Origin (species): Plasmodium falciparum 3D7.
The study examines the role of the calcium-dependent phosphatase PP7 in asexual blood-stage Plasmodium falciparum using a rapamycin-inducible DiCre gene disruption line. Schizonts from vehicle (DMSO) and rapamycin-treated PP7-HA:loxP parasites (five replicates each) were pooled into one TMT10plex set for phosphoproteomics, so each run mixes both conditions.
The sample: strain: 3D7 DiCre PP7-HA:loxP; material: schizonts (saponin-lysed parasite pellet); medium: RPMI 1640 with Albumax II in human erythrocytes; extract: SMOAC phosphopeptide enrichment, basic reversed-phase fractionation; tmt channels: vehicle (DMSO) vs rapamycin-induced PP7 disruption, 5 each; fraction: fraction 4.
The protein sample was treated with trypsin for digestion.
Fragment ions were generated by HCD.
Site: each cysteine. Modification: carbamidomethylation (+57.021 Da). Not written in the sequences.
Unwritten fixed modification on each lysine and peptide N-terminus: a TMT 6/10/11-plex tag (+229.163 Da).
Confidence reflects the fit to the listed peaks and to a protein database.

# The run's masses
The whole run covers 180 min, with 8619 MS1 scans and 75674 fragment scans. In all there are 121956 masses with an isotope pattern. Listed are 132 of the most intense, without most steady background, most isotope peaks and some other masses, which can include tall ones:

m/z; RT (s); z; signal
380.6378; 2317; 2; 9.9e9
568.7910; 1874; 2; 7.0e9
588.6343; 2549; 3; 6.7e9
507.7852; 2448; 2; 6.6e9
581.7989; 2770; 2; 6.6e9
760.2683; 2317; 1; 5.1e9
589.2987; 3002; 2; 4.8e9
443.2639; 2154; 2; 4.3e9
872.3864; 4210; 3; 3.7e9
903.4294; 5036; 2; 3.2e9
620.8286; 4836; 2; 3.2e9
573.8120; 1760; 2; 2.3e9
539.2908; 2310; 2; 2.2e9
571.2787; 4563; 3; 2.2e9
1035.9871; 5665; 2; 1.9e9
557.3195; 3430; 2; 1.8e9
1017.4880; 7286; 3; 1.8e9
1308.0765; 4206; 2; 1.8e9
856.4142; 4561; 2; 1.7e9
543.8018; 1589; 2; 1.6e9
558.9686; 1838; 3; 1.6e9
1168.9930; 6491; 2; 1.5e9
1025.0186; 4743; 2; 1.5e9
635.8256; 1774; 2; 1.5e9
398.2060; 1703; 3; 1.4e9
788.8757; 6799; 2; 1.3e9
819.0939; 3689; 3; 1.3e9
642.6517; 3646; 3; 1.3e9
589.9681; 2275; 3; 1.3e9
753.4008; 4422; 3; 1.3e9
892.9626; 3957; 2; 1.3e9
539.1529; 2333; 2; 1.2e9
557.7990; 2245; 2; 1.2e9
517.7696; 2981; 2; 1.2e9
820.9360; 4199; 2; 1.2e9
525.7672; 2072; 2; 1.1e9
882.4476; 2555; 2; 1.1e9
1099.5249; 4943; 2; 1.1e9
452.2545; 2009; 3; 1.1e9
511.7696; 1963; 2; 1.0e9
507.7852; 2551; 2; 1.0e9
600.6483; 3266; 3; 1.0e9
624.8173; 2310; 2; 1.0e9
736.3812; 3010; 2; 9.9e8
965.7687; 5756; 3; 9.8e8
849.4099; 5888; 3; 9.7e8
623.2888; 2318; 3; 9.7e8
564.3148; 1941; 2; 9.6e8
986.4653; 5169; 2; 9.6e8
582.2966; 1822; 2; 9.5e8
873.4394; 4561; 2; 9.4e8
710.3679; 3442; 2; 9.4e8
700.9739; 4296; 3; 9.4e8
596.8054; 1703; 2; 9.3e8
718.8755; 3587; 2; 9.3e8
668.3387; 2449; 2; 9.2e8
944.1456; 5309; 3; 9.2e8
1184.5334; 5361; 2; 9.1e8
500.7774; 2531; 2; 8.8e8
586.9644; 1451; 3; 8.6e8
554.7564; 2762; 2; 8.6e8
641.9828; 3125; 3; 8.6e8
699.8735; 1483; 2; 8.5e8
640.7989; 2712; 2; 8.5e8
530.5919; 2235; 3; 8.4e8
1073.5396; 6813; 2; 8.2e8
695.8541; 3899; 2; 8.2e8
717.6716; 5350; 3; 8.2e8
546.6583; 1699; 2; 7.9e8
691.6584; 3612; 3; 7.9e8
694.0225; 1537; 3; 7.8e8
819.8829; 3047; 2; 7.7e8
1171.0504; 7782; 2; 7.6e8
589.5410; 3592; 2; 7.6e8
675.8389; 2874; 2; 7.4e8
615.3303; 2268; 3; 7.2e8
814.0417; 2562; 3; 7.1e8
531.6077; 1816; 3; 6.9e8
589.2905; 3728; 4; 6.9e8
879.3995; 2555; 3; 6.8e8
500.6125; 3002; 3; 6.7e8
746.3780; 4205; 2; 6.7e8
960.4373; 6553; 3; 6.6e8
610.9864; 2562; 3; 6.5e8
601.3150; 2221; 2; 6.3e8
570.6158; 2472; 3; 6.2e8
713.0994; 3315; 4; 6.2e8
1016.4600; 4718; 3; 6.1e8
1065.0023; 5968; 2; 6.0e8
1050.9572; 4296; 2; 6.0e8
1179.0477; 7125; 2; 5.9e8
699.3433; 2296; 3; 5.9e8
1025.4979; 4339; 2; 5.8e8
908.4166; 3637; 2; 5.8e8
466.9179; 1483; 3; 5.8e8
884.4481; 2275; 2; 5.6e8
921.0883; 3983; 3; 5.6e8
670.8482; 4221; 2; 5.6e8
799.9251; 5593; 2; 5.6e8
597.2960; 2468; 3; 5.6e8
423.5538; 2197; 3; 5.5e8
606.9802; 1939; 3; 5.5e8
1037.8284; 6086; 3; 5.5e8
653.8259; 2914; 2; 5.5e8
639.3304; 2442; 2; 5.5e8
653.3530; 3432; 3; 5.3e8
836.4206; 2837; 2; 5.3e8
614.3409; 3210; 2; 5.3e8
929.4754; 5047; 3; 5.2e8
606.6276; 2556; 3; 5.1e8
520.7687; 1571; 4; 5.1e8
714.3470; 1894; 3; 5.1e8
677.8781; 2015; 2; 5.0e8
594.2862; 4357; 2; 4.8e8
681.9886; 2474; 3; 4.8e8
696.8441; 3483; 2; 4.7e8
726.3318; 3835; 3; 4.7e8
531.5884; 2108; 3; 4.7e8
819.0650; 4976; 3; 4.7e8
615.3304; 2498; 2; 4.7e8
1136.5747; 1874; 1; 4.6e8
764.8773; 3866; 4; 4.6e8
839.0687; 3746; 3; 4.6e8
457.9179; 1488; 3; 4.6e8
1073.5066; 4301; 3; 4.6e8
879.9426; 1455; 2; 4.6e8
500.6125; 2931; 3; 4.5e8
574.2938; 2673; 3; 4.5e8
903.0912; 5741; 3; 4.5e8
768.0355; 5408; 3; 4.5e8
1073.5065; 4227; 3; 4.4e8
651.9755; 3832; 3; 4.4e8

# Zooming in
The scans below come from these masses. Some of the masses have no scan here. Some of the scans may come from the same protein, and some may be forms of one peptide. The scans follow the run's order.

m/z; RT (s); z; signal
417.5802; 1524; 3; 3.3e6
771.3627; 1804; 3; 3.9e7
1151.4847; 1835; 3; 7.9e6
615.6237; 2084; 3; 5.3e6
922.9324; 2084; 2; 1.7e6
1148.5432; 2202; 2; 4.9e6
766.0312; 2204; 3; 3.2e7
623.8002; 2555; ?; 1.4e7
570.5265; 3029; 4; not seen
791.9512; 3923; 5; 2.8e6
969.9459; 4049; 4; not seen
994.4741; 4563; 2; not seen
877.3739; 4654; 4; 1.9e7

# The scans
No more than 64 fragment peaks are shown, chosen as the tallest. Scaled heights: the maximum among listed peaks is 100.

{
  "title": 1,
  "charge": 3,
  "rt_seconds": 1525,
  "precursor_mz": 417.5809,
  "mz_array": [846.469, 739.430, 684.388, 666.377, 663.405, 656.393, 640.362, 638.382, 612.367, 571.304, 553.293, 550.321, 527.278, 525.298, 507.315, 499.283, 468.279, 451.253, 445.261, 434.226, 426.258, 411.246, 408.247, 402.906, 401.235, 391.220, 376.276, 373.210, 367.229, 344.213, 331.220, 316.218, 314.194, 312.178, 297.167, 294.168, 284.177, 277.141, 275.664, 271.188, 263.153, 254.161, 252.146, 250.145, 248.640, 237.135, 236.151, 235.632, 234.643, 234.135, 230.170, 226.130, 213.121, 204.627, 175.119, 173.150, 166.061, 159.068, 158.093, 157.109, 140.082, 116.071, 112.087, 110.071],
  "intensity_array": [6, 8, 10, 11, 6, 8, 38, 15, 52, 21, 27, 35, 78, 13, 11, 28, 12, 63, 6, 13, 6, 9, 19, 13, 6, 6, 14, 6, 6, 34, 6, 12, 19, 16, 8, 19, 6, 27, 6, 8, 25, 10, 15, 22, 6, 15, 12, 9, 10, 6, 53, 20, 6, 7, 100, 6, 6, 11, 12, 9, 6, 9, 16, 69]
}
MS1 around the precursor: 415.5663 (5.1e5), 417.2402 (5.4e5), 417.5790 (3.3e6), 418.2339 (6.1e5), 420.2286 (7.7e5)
Explained peaks:
y1	175.12
y2	331.22
b1	344.21
y1-H2O	157.11
y1-NH3	158.09
y2-NH3	314.19
y3-NH3	411.25
y4-H2O	507.32
y7-H2O 2+	445.26
a1	316.22
imm(R-NH3)	112.09
whole tag	230.17
ID: NREPPPRR - 0.40
Protein: Erythrocyte membrane protein 1 (IT4_var8, A3R6V3), if the peptide is right

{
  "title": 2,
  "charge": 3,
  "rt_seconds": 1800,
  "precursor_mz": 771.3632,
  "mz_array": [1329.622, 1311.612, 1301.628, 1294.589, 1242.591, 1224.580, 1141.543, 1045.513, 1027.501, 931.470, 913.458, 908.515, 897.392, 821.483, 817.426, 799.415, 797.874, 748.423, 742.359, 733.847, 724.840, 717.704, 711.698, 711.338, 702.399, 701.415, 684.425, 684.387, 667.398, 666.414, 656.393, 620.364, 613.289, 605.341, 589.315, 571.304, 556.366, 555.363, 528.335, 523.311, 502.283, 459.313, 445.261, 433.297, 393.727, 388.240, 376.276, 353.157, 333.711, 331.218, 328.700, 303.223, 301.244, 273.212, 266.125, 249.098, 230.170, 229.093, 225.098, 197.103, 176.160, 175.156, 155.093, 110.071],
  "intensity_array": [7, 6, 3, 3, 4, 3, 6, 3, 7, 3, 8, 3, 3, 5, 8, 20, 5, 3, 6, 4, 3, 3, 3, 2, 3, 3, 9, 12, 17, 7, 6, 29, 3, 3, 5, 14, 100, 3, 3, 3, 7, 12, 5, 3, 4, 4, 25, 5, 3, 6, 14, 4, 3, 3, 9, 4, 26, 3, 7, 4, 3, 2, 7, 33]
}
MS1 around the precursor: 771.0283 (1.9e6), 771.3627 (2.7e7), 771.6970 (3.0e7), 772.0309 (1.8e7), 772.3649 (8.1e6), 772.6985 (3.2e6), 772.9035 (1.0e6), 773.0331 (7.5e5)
Explained peaks:
y1	376.28
y2	523.31
y3	620.36
y4	748.42
b1	331.22
b2	388.24
b3	445.26
b4	502.28
b5	589.32
b6	702.40
b7	817.43
b8	931.47
b9	1045.51
y2-CH4SO	459.31
y3-CH4SO	556.37
y4-CH4SO	684.43
y5-CH4SO	821.48
y6-CH4SO	908.52
y13-NH3 2+	897.39
b5-H2O	571.30
b6-H2O	684.39
b7-H2O	799.42
b8-H2O	913.46
b9-H2O	1027.50
b10-H2O	1141.54
b11-H3PO4	1242.59
b12-H3PO4	1329.62
b13-H3PO4 2+	733.85
b14-H3PO4 2+	797.87
a1	303.22
int. SH-CO	197.10
int. SH	225.10
int. NN	229.09
int. HQ	266.13
int. SHQ	353.16
imm(H)	110.07
whole tag	230.17
ID: TGGGSLDNNNT[Phospho]SHQPM[Oxidation]K - 0.75; else TGGGSLDNNNTS[Phospho]HQPM[Oxidation]K - 0.20
Same sequence; the site is what is uncertain.
Protein: Chromodomain-helicase-DNA-binding protein 1 homolog, putative (PF3D7_1023900, Q8IJG6)

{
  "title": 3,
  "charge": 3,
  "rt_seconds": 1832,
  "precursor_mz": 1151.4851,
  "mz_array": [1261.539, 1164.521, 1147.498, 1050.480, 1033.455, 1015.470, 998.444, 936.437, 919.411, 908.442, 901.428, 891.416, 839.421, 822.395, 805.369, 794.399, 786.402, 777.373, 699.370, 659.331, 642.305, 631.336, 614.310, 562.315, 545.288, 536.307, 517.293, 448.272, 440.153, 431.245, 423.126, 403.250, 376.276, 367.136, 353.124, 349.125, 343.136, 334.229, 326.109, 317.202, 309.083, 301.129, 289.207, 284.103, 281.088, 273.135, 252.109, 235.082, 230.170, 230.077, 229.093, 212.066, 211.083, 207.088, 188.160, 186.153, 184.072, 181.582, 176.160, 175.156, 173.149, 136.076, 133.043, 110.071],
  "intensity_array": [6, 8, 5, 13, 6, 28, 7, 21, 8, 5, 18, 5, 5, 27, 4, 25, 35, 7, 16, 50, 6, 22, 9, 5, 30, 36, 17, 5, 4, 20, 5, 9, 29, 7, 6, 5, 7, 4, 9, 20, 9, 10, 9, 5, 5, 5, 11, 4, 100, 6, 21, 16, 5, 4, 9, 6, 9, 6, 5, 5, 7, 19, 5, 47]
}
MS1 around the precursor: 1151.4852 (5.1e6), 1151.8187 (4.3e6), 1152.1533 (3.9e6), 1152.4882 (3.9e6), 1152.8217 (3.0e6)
Explained peaks:
y1	376.28
y2	536.31
y3	699.37
y4	786.40
y5	901.43
y6	1015.47
b1	317.20
b2	431.25
b3	545.29
b4	659.33
b5	822.40
b6	936.44
b7	1050.48
b8	1164.52
y6-NH3	998.44
b4-NH3	642.31
b5-NH3	805.37
b6-NH3	919.41
b7-NH3	1033.46
b8-NH3	1147.50
b9-NH3	1261.54
a1	289.21
a2	403.25
a3	517.29
a4	631.34
a5	794.40
a6	908.44
int. NN	229.09
int. ND	230.08
int. HN	252.11
int. YH-CO	273.14
int. YH	301.13
int. NNN	343.14
int. HND	367.14
imm(H)	110.07
imm(C(cam))	133.04
imm(Y)	136.08
whole tag	230.17
ID: SNNNYNNNNNECNNNNYHNDSYCK - 0.99
Protein: Uncharacterized protein (PF3D7_0726400, C0H4P4)

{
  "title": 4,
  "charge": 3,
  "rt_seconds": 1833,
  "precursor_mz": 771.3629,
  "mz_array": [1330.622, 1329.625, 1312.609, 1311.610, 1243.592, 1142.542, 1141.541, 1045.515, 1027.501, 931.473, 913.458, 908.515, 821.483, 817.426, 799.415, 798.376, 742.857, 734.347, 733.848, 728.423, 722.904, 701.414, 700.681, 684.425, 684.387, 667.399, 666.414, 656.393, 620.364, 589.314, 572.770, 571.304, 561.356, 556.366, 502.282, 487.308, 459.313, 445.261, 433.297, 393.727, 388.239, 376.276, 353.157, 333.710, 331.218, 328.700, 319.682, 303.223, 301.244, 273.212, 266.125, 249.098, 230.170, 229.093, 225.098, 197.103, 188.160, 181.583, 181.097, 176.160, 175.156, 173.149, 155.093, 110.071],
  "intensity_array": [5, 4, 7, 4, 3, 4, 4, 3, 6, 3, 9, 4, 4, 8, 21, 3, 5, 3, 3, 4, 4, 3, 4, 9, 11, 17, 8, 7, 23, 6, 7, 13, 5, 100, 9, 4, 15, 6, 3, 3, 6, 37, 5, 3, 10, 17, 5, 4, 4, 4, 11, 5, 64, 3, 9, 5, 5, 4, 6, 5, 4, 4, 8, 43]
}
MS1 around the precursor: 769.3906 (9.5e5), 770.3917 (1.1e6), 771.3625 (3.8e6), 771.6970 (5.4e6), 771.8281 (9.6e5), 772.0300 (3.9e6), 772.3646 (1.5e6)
Explained peaks:
y1	376.28
y3	620.36
b1	331.22
b2	388.24
b3	445.26
b4	502.28
b5	589.31
b7	817.43
b8	931.47
b9	1045.52
y2-CH4SO	459.31
y3-CH4SO	556.37
y4-CH4SO	684.43
y5-CH4SO	821.48
b5-H2O	571.30
b6-H2O	684.39
b7-H2O	799.42
b8-H2O	913.46
b9-H2O	1027.50
b10-H2O	1141.54
b12-H3PO4	1329.63
b13-H3PO4 2+	733.85
a1	303.22
imm(H)	110.07
whole tag	230.17
b13-H3PO4 2+ M+1	734.35
b10-H2O M+1	1142.54
b12-H3PO4 M+1	1330.62
ID: TGGGSLDNNNTS[Phospho]HQPM[Oxidation]K - 0.55; else TGGGSLDNNNT[Phospho]SHQPM[Oxidation]K - 0.40
Same sequence; the site is what is uncertain.
Protein: Chromodomain-helicase-DNA-binding protein 1 homolog, putative (PF3D7_1023900, Q8IJG6)

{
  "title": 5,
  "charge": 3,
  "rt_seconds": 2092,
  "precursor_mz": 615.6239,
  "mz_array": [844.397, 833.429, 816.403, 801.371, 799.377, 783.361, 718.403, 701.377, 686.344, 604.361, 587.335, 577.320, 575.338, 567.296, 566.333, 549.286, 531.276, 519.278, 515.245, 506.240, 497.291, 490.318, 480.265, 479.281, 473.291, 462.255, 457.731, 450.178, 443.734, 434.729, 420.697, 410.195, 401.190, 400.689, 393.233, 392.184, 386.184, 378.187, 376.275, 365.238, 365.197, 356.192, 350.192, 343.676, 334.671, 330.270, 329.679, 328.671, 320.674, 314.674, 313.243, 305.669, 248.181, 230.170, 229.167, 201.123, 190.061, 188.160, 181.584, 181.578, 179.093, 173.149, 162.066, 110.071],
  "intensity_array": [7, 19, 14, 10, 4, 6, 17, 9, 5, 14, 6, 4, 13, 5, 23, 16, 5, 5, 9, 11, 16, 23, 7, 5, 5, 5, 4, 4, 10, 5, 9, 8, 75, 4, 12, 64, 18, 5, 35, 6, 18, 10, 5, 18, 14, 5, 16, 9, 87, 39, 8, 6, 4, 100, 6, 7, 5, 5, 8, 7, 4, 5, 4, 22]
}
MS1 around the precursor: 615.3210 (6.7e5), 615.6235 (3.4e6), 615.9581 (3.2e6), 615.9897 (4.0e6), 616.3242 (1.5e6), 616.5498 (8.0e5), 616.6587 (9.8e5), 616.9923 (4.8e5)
Explained peaks:
y1	376.28
y2	490.32
y3	604.36
y4	718.40
y5	833.43
y7 2+	531.28
b1	393.23
b2	480.27
b5 2+	450.18
y2-NH3	473.29
y3-NH3	587.34
y4-NH3	701.38
y5-NH3	816.40
b2-H2O	462.26
b3-H3PO4	549.29
b4-H3PO4	686.34
b4-H3PO4 2+	343.68
b5-H3PO4	801.37
b5-H3PO4 2+	401.19
b6-H3PO4 2+	457.73
b7-H3PO4 2+	515.25
a1	365.24
imm(H)	110.07
whole tag	230.17
ID: YSS[Phospho]HDIDNNNK - 0.90; else YS[Phospho]SHDIDNNNK - 0.10
Same sequence; the site is what is uncertain.
Protein: Uncharacterized protein (PF3D7_0726400, C0H4P4)

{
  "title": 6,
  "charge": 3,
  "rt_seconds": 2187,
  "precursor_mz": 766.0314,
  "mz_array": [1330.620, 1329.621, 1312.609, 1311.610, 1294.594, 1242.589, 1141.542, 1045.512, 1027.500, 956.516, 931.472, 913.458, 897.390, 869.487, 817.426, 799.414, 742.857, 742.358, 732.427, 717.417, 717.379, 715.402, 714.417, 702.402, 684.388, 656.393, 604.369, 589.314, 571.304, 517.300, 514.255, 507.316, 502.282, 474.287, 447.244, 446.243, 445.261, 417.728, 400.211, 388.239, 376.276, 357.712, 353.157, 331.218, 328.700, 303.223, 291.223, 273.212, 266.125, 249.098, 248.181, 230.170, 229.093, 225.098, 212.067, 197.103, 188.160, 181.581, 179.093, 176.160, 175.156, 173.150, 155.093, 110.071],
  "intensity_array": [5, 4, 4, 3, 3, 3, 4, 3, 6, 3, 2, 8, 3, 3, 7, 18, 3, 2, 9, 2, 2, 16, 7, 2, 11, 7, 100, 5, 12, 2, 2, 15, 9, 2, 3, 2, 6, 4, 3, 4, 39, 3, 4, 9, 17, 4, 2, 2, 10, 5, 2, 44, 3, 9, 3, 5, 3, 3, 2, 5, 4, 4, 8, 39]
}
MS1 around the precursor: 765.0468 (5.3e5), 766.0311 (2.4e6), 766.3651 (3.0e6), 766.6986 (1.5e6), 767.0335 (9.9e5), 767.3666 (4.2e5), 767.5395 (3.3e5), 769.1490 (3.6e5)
Explained peaks:
y1	376.28
y2	507.32
y3	604.37
y4	732.43
y5	869.49
y6	956.52
b1	331.22
b2	388.24
b3	445.26
b4	502.28
b5	589.31
b6	702.40
b7	817.43
b8	931.47
b9	1045.51
y4-H2O	714.42
y4-NH3	715.40
b5-H2O	571.30
b6-H2O	684.39
b7-H2O	799.41
b8-H2O	913.46
b9-H2O	1027.50
b10-H2O	1141.54
b11-H3PO4	1242.59
b12-H3PO4	1329.62
a1	303.22
a4	474.29
int. SH-CO	197.10
int. SH	225.10
int. NN	229.09
int. HQ	266.13
int. SHQ	353.16
imm(H)	110.07
whole tag	230.17
b12-H3PO4 M+1	1330.62
ID: TGGGSLDNNNT[Phospho]SHQPMK - 0.50; else TGGGS[Phospho]LDNNNTSHQPMK - 0.45
Same sequence; the site is what is uncertain.
Protein: Chromodomain-helicase-DNA-binding protein 1 homolog, putative (PF3D7_1023900, Q8IJG6)

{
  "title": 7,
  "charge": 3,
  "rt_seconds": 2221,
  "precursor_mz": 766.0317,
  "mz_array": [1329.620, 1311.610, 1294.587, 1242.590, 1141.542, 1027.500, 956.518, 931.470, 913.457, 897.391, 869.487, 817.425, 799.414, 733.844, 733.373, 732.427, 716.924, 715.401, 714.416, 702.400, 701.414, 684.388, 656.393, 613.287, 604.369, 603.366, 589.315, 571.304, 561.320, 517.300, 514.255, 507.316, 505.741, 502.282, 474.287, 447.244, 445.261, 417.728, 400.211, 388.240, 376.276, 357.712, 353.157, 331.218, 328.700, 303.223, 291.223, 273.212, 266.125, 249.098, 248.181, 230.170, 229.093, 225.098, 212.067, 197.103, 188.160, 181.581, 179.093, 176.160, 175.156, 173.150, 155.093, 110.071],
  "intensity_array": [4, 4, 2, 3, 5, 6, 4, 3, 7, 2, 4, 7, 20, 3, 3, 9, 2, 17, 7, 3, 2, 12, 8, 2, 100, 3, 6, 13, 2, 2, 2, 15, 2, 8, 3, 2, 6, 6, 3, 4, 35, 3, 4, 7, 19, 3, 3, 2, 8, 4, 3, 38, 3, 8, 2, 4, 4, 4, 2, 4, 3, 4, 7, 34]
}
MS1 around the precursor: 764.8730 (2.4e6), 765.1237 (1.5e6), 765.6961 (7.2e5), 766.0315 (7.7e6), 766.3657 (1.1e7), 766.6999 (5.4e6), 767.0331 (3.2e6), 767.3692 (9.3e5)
Explained peaks:
y1	376.28
y2	507.32
y3	604.37
y4	732.43
y5	869.49
y6	956.52
b1	331.22
b2	388.24
b3	445.26
b4	502.28
b7	897.39
y4-H2O	714.42
y4-NH3	715.40
b5-H3PO4	571.30
b6-H3PO4	684.39
b7-H3PO4	799.41
b8-H3PO4	913.46
b9-H3PO4	1027.50
b10-H3PO4	1141.54
b11-H3PO4	1242.59
b12-H3PO4	1329.62
b13-H3PO4 2+	733.84
a1	303.22
a4	474.29
prec-H3PO4 3+	733.37
int. SH-CO	197.10
int. SH	225.10
int. NN	229.09
int. HQ	266.13
int. SHQ	353.16
imm(H)	110.07
whole tag	230.17
ID: TGGGS[Phospho]LDNNNTSHQPMK - 0.90; else TGGGSLDNNNT[Phospho]SHQPMK - 0.10
Same sequence; the site is what is uncertain.
Protein: Chromodomain-helicase-DNA-binding protein 1 homolog, putative (PF3D7_1023900, Q8IJG6)

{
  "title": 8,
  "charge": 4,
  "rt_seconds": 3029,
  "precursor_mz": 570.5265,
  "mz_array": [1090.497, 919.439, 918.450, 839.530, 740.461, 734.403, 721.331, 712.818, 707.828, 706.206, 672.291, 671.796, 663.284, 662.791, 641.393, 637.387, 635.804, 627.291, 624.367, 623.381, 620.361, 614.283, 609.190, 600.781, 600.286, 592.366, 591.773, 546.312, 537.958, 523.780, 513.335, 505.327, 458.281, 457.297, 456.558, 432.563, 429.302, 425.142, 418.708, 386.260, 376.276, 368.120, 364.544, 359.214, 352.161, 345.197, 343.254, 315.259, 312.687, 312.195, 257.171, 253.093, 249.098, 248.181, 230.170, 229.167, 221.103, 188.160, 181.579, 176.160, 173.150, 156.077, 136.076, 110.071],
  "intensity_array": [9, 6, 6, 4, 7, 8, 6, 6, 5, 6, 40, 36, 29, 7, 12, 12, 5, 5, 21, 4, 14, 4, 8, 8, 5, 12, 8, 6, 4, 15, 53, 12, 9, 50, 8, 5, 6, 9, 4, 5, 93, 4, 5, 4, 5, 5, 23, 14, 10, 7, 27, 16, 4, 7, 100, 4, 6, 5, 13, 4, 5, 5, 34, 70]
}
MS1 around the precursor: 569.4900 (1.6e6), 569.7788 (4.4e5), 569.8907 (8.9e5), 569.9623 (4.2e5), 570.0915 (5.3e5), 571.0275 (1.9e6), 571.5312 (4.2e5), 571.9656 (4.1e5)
Explained peaks:
y1	376.28
y2	513.34
y2 2+	257.17
y3	641.39
y4	740.46
y5	839.53
y7 2+	546.31
y7 3+	364.54
b1	343.25
b2	457.30
b3	620.36
b4	734.40
y3-H2O	623.38
y3-NH3	624.37
y3-NH3 2+	312.69
b6-H3PO4	918.45
b8-H3PO4	1090.50
b9-H3PO4 2+	614.28
b10-H3PO4 2+	671.80
b11-H3PO4 2+	721.33
a1	315.26
a2	429.30
a3	592.37
int. DH	253.09
int. HDV	352.16
int. DHD	368.12
int. DGDH	425.14
imm(H)	110.07
imm(Y)	136.08
whole tag	230.17
b10-H3PO4 2+ M+1	672.29
ID: INYNS[Phospho]DGDHDVVQHK - 0.99
Protein: Uncharacterized protein (PF3D7_0726400, C0H4P4)

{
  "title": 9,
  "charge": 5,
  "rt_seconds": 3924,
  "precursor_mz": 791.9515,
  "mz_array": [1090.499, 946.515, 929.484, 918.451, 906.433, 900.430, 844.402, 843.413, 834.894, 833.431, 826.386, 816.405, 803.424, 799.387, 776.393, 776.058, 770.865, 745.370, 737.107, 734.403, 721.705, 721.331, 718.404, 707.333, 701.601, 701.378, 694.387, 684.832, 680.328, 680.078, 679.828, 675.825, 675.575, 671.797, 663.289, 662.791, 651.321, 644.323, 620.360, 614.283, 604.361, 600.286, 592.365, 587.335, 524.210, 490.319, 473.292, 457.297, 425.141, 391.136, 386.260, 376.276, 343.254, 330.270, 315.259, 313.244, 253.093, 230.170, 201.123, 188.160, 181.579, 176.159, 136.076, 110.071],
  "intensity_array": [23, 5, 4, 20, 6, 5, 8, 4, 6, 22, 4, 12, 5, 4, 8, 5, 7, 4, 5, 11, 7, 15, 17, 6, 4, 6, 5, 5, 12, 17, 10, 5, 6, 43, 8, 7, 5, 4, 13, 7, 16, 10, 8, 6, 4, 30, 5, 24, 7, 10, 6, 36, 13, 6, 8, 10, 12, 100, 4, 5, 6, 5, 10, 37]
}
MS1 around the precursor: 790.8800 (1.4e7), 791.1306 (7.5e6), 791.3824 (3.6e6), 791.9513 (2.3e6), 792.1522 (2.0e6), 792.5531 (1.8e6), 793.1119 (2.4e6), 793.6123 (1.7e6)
Explained peaks:
y1	376.28
y2	490.32
y3	604.36
y4	718.40
y5	833.43
y6	946.52
b1	343.25
b2	457.30
b3	620.36
b4	734.40
y2-NH3	473.29
y3-NH3	587.34
y4-NH3	701.38
y5-NH3	816.41
y6-NH3	929.48
b5-H3PO4	803.42
b6-H3PO4	918.45
b8-H3PO4	1090.50
b9-H3PO4 2+	614.28
b10-H3PO4 2+	671.80
b11-H3PO4 2+	721.33
b12-H3PO4 2+	770.87
b13-H3PO4 2+	834.89
a1	315.26
a3	592.37
int. DH	253.09
int. DGDH	425.14
imm(H)	110.07
imm(Y)	136.08
whole tag	230.17
ID: INYNS[Phospho]DGDHDVVQHKYS[Phospho]S[Phospho]HDIDNNNK - 0.45; else INYNS[Phospho]DGDHDVVQHKY[Phospho]S[Phospho]SHDIDNNNK - 0.25; else INYNS[Phospho]DGDHDVVQHKY[Phospho]SS[Phospho]HDIDNNNK - 0.25
Same sequence; the site is what is uncertain.
Protein: Uncharacterized protein (PF3D7_0726400, C0H4P4)

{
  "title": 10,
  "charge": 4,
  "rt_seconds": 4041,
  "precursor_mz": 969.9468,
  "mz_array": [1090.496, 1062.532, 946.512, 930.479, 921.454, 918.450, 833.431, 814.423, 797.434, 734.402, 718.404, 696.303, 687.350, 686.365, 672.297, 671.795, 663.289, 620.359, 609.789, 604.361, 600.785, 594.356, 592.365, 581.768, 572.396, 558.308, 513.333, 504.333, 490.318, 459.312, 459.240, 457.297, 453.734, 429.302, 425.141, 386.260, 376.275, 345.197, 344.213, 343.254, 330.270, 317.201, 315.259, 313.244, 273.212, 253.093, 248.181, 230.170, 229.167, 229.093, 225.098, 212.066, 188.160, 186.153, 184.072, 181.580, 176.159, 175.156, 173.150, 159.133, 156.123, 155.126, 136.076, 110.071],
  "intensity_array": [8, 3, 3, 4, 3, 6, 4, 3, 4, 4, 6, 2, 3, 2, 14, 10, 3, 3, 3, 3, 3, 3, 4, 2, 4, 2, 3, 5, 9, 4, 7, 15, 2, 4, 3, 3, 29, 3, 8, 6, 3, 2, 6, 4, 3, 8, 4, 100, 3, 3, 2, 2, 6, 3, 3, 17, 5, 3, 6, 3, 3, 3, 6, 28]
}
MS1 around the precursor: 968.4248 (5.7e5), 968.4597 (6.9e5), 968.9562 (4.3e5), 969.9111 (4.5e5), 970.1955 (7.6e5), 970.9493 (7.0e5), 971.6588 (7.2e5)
Explained peaks:
y1	376.28
y2	490.32
y3	604.36
y4	718.40
y5	833.43
y6	946.51
b1	343.25
b2	457.30
b3	620.36
b4	734.40
b6-H3PO4	918.45
b8-H3PO4	1090.50
b10-H3PO4 2+	671.80
a1	315.26
a2	429.30
a3	592.37
int. DGDH	425.14
imm(H)	110.07
imm(Y)	136.08
whole tag	230.17
b10-H3PO4 2+ M+1	672.30
ID: INYNS[Phospho]DGDHDVVQHKYS[Phospho]SHDIDNNNK isolated at M+1 - 0.40; else INYNS[Phospho]DGDHDVVQHKYSS[Phospho]HDIDNNNK isolated at M+1 - 0.40; else INYNS[Phospho]DGDHDVVQHKY[Phospho]SSHDIDNNNK isolated at M+1 - 0.15
Same sequence; the site is what is uncertain.
Protein: Uncharacterized protein (PF3D7_0726400, C0H4P4)

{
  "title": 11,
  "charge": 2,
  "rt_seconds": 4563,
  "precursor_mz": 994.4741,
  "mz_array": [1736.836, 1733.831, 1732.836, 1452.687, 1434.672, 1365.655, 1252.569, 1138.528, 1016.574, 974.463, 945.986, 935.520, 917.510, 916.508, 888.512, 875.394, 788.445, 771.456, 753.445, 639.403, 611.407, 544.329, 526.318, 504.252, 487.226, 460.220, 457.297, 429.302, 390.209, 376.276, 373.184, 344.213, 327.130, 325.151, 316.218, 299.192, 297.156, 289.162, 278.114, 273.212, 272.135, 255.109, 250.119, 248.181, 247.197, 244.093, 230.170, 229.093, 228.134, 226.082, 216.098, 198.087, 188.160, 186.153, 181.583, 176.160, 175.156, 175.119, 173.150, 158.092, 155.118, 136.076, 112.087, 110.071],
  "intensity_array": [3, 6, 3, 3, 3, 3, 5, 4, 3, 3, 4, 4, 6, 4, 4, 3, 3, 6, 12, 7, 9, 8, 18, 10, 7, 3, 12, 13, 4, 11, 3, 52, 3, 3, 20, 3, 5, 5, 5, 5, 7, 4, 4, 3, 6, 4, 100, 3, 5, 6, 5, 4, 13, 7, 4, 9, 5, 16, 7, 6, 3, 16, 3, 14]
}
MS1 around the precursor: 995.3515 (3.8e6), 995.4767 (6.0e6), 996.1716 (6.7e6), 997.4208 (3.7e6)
Explained peaks:
y1	175.12
y2	289.16
y3	390.21
y4	504.25
y7	875.39
y8	974.46
b1	344.21
b2	457.30
y1-NH3	158.09
y2-NH3	272.14
y3-NH3	373.18
y4-NH3	487.23
b3-H3PO4	526.32
b4-H3PO4	639.40
b5-H3PO4	753.45
b6-H3PO4	916.51
a1	316.22
a2	429.30
imm(R-NH3)	112.09
imm(Y)	136.08
whole tag	230.17
ID: NIS[Phospho]INYVQNENTNR - 0.90; else NISINY[Phospho]VQNENTNR - 0.10
Same sequence; the site is what is uncertain.
Protein: Uncharacterized protein (PF3D7_0726400, C0H4P4)

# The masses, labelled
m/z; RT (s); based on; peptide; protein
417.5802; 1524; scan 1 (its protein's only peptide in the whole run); NREPPPRR (only a guess); Erythrocyte membrane protein 1 (A3R6V3), if the peptide is right (rests on one peptide)
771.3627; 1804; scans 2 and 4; TGGGSLDNNNT[Phospho]SHQPM[Oxidation]K (site uncertain); Chromodomain-helicase-DNA-binding protein 1 homolog, putative (Q8IJG6)
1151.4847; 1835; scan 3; SNNNYNNNNNECNNNNYHNDSYCK; Uncharacterized protein (C0H4P4)
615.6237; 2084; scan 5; YSS[Phospho]HDIDNNNK (site uncertain); Uncharacterized protein (C0H4P4)
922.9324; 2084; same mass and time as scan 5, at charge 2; YSS[Phospho]HDIDNNNK (site uncertain); Uncharacterized protein (C0H4P4)
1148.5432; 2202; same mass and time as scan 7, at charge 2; TGGGS[Phospho]LDNNNTSHQPMK (site uncertain); Chromodomain-helicase-DNA-binding protein 1 homolog, putative (Q8IJG6)
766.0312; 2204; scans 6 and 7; TGGGS[Phospho]LDNNNTSHQPMK (site uncertain); Chromodomain-helicase-DNA-binding protein 1 homolog, putative (Q8IJG6)
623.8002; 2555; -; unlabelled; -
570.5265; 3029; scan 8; INYNS[Phospho]DGDHDVVQHK; Uncharacterized protein (C0H4P4)
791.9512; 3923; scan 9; INYNS[Phospho]DGDHDVVQHKYS[Phospho]S[Phospho]HDIDNNNK (site uncertain); Uncharacterized protein (C0H4P4)
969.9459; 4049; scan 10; INYNS[Phospho]DGDHDVVQHKYS[Phospho]SHDIDNNNK isolated at M+1 (site uncertain); Uncharacterized protein (C0H4P4)
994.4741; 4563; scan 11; NIS[Phospho]INYVQNENTNR (site uncertain); Uncharacterized protein (C0H4P4)
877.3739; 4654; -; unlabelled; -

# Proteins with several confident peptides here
- Scans 3, 5, 8, 9, 10 and 11: 5 peptides of Uncharacterized protein (PF3D7_0726400, C0H4P4). These scans cover residues 3605-3630, 3695-3708 and 4542-4565 of its 4944 residues.